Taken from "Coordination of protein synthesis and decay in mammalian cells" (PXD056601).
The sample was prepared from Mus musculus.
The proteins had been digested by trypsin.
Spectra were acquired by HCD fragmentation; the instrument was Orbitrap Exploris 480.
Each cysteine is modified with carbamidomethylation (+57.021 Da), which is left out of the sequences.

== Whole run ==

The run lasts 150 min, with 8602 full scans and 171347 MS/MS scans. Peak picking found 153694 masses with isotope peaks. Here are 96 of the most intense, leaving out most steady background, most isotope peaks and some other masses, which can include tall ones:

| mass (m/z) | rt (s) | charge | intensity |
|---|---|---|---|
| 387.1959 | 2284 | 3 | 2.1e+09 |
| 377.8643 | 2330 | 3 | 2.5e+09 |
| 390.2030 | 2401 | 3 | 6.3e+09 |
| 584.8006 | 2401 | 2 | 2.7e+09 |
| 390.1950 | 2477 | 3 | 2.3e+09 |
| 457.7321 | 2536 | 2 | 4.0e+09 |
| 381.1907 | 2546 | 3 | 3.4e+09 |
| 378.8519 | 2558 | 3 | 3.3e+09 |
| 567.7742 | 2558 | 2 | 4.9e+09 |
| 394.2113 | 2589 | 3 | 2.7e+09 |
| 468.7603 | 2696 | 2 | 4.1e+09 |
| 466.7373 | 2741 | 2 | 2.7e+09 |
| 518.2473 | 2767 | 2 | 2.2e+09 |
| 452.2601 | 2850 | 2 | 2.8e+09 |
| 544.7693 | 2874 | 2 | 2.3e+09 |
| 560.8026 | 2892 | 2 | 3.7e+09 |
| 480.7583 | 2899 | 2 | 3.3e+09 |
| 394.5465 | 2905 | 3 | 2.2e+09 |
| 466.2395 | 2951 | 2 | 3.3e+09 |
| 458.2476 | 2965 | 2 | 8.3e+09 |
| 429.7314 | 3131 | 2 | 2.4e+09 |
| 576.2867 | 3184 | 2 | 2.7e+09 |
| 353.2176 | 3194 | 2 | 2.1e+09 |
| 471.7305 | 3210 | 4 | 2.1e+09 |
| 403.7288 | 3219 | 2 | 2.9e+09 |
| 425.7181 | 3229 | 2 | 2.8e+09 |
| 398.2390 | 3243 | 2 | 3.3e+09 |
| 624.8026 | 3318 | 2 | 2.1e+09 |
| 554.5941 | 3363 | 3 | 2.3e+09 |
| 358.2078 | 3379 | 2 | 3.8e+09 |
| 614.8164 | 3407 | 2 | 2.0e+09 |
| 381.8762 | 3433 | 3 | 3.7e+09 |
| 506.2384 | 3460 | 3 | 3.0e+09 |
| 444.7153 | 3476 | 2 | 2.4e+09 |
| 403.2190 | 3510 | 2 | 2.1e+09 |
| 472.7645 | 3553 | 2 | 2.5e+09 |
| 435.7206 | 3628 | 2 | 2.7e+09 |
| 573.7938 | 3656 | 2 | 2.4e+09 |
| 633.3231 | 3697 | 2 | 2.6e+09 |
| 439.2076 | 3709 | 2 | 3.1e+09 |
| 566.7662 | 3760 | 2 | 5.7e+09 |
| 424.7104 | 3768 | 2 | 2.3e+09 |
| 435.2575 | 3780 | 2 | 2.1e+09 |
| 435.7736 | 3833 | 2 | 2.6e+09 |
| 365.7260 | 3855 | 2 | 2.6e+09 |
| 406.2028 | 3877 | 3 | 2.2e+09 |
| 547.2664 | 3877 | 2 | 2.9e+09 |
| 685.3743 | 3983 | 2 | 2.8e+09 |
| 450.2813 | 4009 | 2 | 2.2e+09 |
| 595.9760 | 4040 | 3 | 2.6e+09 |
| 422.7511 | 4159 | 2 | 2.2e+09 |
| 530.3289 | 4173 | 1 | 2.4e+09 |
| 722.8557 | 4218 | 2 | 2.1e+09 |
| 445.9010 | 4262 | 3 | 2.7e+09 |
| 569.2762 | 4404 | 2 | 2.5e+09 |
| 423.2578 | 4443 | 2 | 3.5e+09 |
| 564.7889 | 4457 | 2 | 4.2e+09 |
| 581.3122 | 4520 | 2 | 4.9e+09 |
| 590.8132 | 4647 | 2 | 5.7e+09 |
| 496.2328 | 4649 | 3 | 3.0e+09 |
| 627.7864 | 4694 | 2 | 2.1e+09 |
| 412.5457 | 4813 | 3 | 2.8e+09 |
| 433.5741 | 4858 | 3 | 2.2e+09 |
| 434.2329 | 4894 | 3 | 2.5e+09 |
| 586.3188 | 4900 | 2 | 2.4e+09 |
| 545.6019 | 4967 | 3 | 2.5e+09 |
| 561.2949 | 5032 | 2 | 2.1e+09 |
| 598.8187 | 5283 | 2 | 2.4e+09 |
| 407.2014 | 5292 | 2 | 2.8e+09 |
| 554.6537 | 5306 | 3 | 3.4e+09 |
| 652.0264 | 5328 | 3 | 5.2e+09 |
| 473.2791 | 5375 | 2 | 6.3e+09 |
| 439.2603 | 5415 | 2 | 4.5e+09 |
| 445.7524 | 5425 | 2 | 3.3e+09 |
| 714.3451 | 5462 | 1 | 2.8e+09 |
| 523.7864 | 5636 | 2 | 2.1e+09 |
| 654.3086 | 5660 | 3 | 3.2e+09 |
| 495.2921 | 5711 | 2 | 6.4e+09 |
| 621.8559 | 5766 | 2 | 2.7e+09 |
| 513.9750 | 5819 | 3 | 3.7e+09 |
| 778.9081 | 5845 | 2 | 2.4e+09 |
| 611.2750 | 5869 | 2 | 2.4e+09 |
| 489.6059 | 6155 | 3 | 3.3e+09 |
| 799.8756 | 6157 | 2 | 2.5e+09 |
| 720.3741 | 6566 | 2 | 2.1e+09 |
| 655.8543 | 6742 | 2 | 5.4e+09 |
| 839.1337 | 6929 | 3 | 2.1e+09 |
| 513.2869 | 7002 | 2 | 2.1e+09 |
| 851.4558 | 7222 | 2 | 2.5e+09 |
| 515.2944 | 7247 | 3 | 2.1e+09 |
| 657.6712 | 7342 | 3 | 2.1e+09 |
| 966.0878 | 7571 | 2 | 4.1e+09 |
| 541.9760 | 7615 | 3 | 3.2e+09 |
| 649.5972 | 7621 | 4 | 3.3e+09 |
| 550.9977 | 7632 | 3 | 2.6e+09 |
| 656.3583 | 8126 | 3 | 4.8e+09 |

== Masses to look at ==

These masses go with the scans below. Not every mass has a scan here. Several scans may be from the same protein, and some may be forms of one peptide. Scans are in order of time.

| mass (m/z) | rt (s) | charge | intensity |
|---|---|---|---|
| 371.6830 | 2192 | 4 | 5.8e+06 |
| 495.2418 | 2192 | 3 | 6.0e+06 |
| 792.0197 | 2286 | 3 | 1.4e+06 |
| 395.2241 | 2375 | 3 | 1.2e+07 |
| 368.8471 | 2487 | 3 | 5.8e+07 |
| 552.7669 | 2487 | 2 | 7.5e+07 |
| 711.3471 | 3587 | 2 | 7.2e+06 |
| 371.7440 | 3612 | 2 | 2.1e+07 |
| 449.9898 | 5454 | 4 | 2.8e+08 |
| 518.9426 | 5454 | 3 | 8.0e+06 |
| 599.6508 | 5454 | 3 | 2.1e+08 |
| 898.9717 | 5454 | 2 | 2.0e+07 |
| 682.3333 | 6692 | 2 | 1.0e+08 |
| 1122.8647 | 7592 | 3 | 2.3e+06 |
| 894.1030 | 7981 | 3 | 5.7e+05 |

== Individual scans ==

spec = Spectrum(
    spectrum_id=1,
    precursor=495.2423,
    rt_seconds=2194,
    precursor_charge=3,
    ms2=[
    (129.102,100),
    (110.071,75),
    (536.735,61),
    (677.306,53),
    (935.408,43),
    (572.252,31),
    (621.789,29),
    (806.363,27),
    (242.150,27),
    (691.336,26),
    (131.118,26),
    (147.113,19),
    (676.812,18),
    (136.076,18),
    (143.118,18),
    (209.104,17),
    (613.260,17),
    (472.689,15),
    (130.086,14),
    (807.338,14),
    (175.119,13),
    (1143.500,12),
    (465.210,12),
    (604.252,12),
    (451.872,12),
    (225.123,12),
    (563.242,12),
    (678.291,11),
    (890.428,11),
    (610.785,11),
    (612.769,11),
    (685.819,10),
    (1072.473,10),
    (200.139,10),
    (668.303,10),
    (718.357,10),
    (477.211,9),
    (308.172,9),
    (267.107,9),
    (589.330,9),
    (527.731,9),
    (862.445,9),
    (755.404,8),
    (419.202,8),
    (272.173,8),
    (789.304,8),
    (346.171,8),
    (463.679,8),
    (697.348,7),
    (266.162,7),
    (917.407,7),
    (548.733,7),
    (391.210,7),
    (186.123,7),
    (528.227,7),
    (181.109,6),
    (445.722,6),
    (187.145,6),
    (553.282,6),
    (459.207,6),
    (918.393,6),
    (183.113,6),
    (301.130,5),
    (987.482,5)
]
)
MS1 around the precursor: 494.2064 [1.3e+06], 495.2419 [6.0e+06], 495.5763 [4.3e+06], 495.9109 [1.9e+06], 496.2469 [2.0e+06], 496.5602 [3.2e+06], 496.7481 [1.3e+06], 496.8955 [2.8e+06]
Ions assigned:
  110.071 imm H
  129.102 y1-H2O
  130.086 y1-NH3
  147.113 y1
  181.109 AH-CO internal
  209.104 AH internal
  225.123 b2-NH3
  242.150 b2
  267.107 HE internal
  308.172 VAH internal
  346.171 y6²⁺
  527.731 y9-H2O²⁺
  528.227 y9-NH3²⁺
  536.735 y9²⁺
  572.252 y10²⁺
  621.789 y11²⁺
  676.812 y12-H2O²⁺
  677.306 y12-NH3²⁺
  685.819 y12²⁺
  691.336 y6
  806.363 y7
  935.408 y8
  1072.473 y9
  1143.500 y10
Match: IQVAHEDSGREDK 99%

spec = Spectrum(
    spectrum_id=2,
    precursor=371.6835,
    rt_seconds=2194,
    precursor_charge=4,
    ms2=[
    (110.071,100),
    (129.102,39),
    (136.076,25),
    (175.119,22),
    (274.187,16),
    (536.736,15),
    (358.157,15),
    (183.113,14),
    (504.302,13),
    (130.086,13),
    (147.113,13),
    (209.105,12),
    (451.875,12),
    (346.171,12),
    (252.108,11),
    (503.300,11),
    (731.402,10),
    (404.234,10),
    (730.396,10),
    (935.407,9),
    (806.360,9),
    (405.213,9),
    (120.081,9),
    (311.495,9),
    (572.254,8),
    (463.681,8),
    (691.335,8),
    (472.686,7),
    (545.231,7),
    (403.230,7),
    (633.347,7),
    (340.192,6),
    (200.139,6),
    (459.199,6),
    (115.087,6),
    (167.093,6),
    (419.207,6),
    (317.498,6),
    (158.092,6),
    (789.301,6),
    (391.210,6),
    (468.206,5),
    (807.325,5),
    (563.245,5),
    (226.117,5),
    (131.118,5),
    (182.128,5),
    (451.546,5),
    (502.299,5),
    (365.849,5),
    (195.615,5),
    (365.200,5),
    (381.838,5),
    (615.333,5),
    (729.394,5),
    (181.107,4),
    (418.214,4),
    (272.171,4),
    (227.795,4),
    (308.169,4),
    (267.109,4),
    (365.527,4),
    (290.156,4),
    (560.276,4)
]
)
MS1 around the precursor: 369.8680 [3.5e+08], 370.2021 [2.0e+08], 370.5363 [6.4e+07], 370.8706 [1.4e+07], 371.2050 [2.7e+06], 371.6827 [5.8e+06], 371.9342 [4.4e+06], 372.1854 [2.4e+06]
The same neutral mass as scan 1, at another charge and at about the same time. Shared peaks include scan 1's y1, y6, y6²⁺, y7, y8, y9²⁺ and y10²⁺.
Ions assigned:
  110.071 imm H
  129.102 y1-H2O
  130.086 y1-NH3
  147.113 y1
  308.169 VAH internal
  346.171 y6²⁺
  358.157 y9³⁺
  381.838 y10³⁺
  459.199 y8-H2O²⁺
  468.206 y8²⁺
  536.736 y9²⁺
  563.245 y10-H2O²⁺
  572.254 y10²⁺
  691.335 y6
  806.360 y7
  935.407 y8
Match: IQVAHEDSGREDK 99%

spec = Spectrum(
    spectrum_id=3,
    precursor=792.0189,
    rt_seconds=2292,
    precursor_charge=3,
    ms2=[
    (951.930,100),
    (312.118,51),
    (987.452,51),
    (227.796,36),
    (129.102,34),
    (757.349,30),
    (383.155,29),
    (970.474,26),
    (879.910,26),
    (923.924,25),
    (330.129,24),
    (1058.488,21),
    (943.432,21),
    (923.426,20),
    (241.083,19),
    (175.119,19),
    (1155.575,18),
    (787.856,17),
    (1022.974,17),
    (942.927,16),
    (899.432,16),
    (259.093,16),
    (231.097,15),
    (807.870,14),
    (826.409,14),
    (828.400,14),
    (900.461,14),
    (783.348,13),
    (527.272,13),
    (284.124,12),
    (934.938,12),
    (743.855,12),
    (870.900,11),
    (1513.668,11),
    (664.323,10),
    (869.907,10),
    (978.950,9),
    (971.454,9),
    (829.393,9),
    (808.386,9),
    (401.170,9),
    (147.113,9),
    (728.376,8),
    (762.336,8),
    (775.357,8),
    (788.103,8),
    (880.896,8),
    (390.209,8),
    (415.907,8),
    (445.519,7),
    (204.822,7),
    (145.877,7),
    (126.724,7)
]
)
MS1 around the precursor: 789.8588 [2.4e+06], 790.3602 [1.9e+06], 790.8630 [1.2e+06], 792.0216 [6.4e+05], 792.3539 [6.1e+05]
Ions assigned:
  175.119 y1
  231.097 a2
  241.083 b2-H2O
  259.093 b2
  312.118 b3-H2O
  330.129 b3
  383.155 b4-H2O
  390.209 y3
  401.170 b4
  527.272 y4
  664.323 y13²⁺
  757.349 y6
  807.870 y16²⁺
  828.400 y7
  870.900 y18-H2O²⁺
  879.910 y18²⁺
  899.432 y8
  923.426 y19²⁺
  923.924 y19²⁺ 13C
  942.927 y20-H2O²⁺
  943.432 y20-NH3²⁺
  951.930 y20²⁺
  970.474 y9
  978.950 y21-NH3²⁺
  987.452 y21²⁺
  1022.974 y22²⁺
  1058.488 y23²⁺
  1155.575 y11
Match: EEAAAGSGSTGEGDGKAAATEHSQR 99%

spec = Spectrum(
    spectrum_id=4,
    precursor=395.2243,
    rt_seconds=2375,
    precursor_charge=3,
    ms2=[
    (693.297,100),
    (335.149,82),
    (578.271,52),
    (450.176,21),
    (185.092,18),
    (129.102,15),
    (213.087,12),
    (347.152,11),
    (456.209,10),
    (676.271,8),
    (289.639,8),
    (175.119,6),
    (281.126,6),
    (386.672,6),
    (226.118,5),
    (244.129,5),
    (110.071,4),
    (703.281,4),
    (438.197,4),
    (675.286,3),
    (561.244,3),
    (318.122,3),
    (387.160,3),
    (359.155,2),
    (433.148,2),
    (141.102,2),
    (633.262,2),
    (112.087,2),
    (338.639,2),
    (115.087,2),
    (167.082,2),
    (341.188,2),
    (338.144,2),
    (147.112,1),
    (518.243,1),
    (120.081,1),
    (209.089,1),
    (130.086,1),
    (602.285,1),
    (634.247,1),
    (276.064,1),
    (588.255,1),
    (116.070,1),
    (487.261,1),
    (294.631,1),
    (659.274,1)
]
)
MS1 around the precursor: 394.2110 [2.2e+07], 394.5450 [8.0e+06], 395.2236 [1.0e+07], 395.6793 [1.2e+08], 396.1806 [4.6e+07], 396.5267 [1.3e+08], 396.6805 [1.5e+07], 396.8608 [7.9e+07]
Ions assigned:
  110.071 imm H
  120.081 imm F
  129.102 y1-H2O
  130.086 y1-NH3
  147.112 y1
Match: KAPQHTAVGFK 60%

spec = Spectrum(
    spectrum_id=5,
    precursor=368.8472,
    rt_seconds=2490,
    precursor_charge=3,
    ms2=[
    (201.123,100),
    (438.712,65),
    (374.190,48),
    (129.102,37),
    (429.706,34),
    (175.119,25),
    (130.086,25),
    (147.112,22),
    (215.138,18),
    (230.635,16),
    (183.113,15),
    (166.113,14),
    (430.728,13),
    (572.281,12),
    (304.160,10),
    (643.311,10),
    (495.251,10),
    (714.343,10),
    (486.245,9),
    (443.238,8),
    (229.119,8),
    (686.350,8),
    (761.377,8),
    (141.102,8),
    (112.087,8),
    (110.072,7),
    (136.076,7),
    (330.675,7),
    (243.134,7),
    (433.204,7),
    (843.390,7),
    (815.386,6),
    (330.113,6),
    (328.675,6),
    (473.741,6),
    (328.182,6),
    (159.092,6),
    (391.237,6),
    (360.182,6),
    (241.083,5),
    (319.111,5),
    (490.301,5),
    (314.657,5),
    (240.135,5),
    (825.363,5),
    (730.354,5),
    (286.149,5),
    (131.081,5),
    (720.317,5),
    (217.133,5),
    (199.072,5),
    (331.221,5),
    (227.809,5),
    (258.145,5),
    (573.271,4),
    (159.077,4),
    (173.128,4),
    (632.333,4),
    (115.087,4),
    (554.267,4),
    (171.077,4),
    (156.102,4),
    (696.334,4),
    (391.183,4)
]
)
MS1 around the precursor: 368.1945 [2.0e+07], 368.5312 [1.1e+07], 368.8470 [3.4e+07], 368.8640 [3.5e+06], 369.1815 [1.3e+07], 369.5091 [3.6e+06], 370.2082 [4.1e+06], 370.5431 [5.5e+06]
Ions assigned:
  112.087 imm R-NH3
  131.081 SA-CO internal
  159.077 SA internal
  166.113 y2²⁺
  175.119 y1
  201.123 a2
  215.138 LE-CO internal
  229.119 b2
  230.635 y3²⁺
  243.134 LE internal
  286.149 y4-H2O²⁺
  330.675 y5²⁺
  331.221 y2
  374.190 y6²⁺
  429.706 y7-H2O²⁺
  438.712 y7²⁺
  443.238 y3-NH3
  486.245 y8-H2O²⁺
  495.251 y8²⁺
  572.281 y4-NH3
  643.311 y5-NH3
  730.354 y6-NH3
Match: DLESAEERR 99%

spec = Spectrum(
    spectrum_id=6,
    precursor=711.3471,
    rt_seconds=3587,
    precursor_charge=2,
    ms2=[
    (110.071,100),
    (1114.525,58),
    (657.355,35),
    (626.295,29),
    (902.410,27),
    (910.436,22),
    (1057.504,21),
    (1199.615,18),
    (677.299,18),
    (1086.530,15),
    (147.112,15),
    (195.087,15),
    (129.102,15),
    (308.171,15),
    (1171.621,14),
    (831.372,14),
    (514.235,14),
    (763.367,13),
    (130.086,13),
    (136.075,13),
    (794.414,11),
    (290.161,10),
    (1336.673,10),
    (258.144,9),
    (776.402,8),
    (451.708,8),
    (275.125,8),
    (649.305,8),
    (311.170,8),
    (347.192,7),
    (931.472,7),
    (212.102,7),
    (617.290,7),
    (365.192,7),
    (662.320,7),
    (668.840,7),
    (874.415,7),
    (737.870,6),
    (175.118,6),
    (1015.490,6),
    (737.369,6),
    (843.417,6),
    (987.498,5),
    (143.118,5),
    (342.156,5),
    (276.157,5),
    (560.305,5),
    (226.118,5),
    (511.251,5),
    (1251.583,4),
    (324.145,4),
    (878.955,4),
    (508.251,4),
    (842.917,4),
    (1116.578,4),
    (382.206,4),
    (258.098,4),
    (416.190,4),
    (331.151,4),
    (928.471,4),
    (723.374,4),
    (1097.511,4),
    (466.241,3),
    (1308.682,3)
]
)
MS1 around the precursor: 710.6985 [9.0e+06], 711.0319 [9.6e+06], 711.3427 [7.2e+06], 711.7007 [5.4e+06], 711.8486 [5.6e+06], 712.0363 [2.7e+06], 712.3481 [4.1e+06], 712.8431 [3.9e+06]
Ions assigned:
  110.071 imm H
  143.118 a2
  175.118 y1
  195.087 HG internal
  290.161 b3-H2O
  308.171 b3
  342.156 HGF internal
  365.192 b4
  617.290 y11-H2O²⁺
  626.295 y11²⁺
  662.320 y6
  763.367 y7
  910.436 y8
  1057.504 y9
  1114.525 y10
  1251.583 y11
Match: AVHGFFTSNNATR 99%
Probably co-isolated: RDQNYPGAIAIHHPNVAEK [z=3] - y1 147.112, y2 276.157, y3 347.192, b4 514.235, y5 560.305, y6 657.355, b5 677.299, y7 794.414, b7 831.372, b8 902.410, y8 931.472, b9 1015.490, b10 1086.530, b11 1199.615, b12 1336.673

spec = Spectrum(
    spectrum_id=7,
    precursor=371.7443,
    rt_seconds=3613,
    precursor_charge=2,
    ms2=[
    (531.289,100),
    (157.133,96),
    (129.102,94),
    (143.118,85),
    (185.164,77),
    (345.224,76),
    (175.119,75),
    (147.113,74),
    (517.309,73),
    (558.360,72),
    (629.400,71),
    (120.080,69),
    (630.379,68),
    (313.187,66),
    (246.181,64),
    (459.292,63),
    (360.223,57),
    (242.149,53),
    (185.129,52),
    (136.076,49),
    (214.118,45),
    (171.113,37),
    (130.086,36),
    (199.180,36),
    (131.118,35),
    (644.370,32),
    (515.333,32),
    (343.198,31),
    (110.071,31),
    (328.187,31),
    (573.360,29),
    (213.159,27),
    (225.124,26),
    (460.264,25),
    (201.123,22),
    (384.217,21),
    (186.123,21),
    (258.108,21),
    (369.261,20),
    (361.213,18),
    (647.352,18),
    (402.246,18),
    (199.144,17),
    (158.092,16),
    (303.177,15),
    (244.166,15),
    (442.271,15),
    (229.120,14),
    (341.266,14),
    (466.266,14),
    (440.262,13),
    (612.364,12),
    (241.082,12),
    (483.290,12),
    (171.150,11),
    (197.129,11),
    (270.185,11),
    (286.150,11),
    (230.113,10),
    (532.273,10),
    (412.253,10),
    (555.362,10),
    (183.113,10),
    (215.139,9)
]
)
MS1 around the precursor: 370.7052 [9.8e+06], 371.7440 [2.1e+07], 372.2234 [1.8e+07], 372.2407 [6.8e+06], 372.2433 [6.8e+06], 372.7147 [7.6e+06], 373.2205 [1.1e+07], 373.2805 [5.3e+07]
Ions assigned:
  129.102 y1-H2O
  130.086 y1-NH3
  147.113 y1
  157.133 a2
  185.129 b2
  246.181 y2
  313.187 VVN internal
  343.198 y3-NH3
  360.223 y3
  412.253 VVNV internal
  442.271 y4-NH3
  459.292 y4
  558.360 y5
  629.400 y6
Match: LAVVNVK 95%

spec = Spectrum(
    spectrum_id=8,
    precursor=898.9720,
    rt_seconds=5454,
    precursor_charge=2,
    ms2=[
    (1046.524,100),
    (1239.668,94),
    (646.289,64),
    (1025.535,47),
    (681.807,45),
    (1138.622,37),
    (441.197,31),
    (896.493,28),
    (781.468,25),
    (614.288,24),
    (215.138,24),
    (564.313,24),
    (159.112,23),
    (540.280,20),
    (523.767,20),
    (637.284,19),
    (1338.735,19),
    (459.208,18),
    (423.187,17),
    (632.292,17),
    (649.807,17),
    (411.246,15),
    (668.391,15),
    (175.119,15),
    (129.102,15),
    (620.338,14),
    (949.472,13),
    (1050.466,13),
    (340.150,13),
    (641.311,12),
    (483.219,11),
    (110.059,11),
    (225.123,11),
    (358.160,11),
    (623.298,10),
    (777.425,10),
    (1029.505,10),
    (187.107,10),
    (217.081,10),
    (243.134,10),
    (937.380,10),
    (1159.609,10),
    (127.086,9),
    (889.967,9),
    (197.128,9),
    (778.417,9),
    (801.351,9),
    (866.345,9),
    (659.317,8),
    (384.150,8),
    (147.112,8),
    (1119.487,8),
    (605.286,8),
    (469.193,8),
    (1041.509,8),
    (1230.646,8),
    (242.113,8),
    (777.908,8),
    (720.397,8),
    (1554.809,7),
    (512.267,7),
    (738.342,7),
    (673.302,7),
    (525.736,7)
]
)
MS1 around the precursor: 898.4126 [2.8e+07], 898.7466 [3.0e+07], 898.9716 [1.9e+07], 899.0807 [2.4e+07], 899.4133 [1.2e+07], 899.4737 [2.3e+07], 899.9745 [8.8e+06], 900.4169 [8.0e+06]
Ions assigned:
  175.119 y1
  215.138 a2
  217.081 DT internal
  225.123 b2-H2O
  243.134 b2
  340.150 b3-H2O
  358.160 b3
  411.246 y3
  441.197 b4-H2O
  459.208 b4
  620.338 y10²⁺
  641.311 b6-H2O
  659.317 b6
  720.397 y12²⁺
  777.908 y13²⁺
  781.468 y6
  889.967 precursor-H2O²⁺
  896.493 y7
  1025.535 y8
  1138.622 y9
  1239.668 y10
  1338.735 y11
  1554.809 y13
Match: ELDTVTLEDIKEHVR 99%

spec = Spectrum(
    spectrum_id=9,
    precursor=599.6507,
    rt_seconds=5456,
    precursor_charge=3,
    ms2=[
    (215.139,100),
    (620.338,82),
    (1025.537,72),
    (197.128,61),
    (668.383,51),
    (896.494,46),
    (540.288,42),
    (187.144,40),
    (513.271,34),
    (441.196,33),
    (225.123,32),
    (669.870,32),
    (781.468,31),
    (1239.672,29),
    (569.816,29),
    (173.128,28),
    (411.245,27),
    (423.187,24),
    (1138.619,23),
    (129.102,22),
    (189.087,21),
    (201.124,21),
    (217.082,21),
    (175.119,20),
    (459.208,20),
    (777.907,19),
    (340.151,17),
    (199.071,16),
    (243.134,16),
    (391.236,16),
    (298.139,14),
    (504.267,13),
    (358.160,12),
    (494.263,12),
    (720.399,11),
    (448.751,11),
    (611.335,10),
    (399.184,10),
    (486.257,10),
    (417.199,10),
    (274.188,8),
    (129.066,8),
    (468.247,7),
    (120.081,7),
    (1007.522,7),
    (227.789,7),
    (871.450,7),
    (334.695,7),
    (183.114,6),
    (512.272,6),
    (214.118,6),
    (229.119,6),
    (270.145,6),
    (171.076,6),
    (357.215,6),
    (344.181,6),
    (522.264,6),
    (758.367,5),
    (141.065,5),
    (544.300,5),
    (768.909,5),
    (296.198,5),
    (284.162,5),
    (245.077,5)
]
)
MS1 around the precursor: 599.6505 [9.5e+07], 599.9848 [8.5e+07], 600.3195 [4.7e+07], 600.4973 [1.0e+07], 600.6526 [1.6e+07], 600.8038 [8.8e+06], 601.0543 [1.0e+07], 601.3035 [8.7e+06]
Same neutral mass as scan 8, at another charge and at about the same time. Shared peaks include scan 8's y6, y7, y8, y9, y10, y10²⁺, y12²⁺ and y13²⁺.
Ions assigned:
  173.128 TV-CO internal
  175.119 y1
  183.114 TV-H2O internal
  189.087 DT-CO internal
  199.071 DT-H2O internal
  201.124 TV internal
  215.139 a2
  217.082 DT internal
  225.123 b2-H2O
  229.119 LD internal
  243.134 b2
  245.077 ED internal
  274.188 y2
  334.695 y5²⁺
  340.151 b3-H2O
  344.181 TLE internal
  357.215 DIK internal
  358.160 b3
  391.236 y6²⁺
  411.245 y3
  417.199 DTVT internal
  441.196 b4-H2O
  448.751 y7²⁺
  459.208 b4
  486.257 EDIK internal
  504.267 y8-H2O²⁺
  513.271 y8²⁺
  540.288 y4
  569.816 y9²⁺
  611.335 y10-H2O²⁺
  620.338 y10²⁺
  668.383 y5
  669.870 y11²⁺
  720.399 y12²⁺
  768.909 y13-H2O²⁺
  777.907 y13²⁺
  781.468 y6
  896.494 y7
  1007.522 y8-H2O
  1025.537 y8
  1138.619 y9
  1239.672 y10
Match: ELDTVTLEDIKEHVR 99%

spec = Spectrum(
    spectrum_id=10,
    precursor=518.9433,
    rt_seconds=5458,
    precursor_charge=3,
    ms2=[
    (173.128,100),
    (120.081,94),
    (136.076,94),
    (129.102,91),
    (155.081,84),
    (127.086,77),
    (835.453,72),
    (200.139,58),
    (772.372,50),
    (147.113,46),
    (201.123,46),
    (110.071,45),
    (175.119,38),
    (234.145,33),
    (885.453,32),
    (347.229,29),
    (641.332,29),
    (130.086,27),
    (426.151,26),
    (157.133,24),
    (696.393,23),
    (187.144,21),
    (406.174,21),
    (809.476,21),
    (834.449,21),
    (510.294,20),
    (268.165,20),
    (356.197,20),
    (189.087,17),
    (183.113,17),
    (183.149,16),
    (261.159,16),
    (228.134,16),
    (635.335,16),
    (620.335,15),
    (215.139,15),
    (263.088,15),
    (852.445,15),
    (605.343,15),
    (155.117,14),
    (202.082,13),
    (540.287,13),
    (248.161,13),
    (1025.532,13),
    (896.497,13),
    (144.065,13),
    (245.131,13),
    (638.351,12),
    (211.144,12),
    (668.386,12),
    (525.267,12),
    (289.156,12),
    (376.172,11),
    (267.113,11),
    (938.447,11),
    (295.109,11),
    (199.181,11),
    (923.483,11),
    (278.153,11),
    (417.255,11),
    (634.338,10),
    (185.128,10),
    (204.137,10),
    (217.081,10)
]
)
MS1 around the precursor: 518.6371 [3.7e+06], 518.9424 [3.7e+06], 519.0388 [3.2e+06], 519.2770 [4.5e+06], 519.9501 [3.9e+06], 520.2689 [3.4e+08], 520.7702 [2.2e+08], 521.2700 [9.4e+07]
Relative to scan 8, the neutral mass is about 242.12 Da lighter. The two peak together, so the shorter may have broken off the longer in the ion source. Shared peaks include scan 8's y1, y7, y8 and y10²⁺. Shifted by that mass: scan 8's b4 to 217.081 (b2 here).
Ions assigned:
  110.071 imm H
  175.119 y1
  189.087 a2
  217.081 b2
  540.287 y4
  620.335 y10²⁺
  668.386 y5
  896.497 y7
  1025.532 y8
Match: DTVTLEDIKEHVR 90%

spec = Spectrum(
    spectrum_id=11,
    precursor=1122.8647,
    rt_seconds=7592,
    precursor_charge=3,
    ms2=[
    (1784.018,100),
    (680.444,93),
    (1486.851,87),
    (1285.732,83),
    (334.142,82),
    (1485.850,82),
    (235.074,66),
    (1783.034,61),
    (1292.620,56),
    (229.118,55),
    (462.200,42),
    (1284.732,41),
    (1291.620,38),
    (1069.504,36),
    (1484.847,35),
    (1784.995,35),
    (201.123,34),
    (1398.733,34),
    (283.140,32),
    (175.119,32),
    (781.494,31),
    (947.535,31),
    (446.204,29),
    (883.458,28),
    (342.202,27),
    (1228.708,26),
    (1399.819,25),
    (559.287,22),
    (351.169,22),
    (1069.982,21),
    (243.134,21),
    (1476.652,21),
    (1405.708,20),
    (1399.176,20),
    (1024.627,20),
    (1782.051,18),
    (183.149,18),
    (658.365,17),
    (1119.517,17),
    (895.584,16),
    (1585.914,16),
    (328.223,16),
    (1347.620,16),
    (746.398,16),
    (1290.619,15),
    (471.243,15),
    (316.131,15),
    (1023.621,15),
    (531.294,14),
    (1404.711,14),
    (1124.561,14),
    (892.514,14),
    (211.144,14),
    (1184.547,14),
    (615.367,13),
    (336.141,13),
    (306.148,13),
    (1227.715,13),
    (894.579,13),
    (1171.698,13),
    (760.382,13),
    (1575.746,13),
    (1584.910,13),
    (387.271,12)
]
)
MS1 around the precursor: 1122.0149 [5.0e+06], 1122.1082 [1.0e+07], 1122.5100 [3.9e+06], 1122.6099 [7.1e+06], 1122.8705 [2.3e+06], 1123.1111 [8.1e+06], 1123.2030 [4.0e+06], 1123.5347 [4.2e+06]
Ions assigned:
  175.119 y1
  201.123 a2
  229.118 b2
  342.202 b3
  471.243 b4
  615.367 y5
  746.398 y6
  883.458 y7
  1069.504 y9
  1184.547 y10
  1347.620 y11
  1476.652 y12
  1575.746 y13
Match: DLLETPGQYLVYNGDLVEYDADHMAQLQR 90%
Probably co-isolated: M(ox)SVQPTVSLGGFEITPPVVLR [z=2] - b2 235.074, b3 334.142, y3 387.271, b4 462.200, y6 680.444, y7 781.494, y8 894.579, y9 1023.621, y11 1227.715, y12 1284.732, y14 1484.847

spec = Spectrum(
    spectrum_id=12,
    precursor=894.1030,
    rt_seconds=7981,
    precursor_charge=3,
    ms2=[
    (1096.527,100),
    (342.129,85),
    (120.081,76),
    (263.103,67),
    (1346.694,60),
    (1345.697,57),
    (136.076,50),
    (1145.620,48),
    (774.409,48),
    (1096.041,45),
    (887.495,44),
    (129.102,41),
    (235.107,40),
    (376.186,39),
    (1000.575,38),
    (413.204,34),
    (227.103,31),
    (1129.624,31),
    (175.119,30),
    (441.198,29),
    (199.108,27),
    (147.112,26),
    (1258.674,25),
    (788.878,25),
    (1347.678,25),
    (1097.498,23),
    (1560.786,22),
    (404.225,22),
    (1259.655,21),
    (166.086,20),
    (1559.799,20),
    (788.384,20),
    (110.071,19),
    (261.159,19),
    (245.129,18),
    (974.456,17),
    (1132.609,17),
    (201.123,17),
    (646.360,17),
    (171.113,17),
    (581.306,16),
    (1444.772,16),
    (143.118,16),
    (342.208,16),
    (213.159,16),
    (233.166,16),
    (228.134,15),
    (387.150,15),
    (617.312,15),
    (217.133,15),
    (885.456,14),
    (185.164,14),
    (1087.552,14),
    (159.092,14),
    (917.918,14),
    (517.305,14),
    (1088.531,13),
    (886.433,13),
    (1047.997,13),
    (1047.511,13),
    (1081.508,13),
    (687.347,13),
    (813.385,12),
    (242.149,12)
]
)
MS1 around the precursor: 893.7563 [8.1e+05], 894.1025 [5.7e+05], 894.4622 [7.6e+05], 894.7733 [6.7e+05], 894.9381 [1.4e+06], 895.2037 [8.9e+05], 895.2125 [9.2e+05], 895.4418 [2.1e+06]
Ions assigned:
  120.081 imm F
  175.119 y1
  235.107 a2
  263.103 b2
  376.186 b3
  617.312 y10²⁺
  687.347 y5-NH3
  788.878 y13²⁺
  917.918 y15²⁺
  974.456 y16²⁺
  1047.997 y17²⁺
  1096.527 y18²⁺
Match: DFLLPFLEEPMDTEADLQ(deam)FRPR 80%

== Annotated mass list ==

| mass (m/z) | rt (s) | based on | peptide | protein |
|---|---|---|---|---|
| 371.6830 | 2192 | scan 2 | IQVAHEDSGREDK | Cul7 |
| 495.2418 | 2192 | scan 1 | IQVAHEDSGREDK | Cul7 |
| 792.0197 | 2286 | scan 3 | EEAAAGSGSTGEGDGKAAATEHSQR | Psmd3 |
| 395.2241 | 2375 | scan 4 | KAPQHTAVGFK (uncertain) | Psmd3, if the peptide is right |
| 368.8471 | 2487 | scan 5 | DLESAEERR | Psmd3 |
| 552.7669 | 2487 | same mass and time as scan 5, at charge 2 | DLESAEERR | Psmd3 |
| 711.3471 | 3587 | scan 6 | AVHGFFTSNNATR | Psmd3 |
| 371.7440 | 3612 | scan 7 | LAVVNVK | Exoc8 |
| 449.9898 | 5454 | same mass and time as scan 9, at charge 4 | ELDTVTLEDIKEHVR | Psmd3 |
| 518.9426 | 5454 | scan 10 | DTVTLEDIKEHVR | Psmd3 |
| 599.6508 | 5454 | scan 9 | ELDTVTLEDIKEHVR | Psmd3 |
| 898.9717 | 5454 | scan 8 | ELDTVTLEDIKEHVR | Psmd3 |
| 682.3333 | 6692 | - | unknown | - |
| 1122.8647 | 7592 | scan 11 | DLLETPGQYLVYNGDLVEYDADHMAQLQR | Exoc8 |
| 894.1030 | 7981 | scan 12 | DFLLPFLEEPMDTEADLQ(deam)FRPR (uncertain) | Psmd3, if the peptide is right |

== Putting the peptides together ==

- Scans 3, 5, 6, 8, 9 and 10: 5 peptides of 26S proteasome non-ATPase regulatory subunit 3 (Psmd3, P14685). These scans cover residues 37-76, 112-124 and 500-508 of its 530 residues. Scans 4 and 12 may belong here too.
- Scans 7 and 11: 2 peptides of Exocyst complex component 8 (Exoc8, Q6PGF7). These scans cover residues 165-193 and 227-233 of its 716 residues.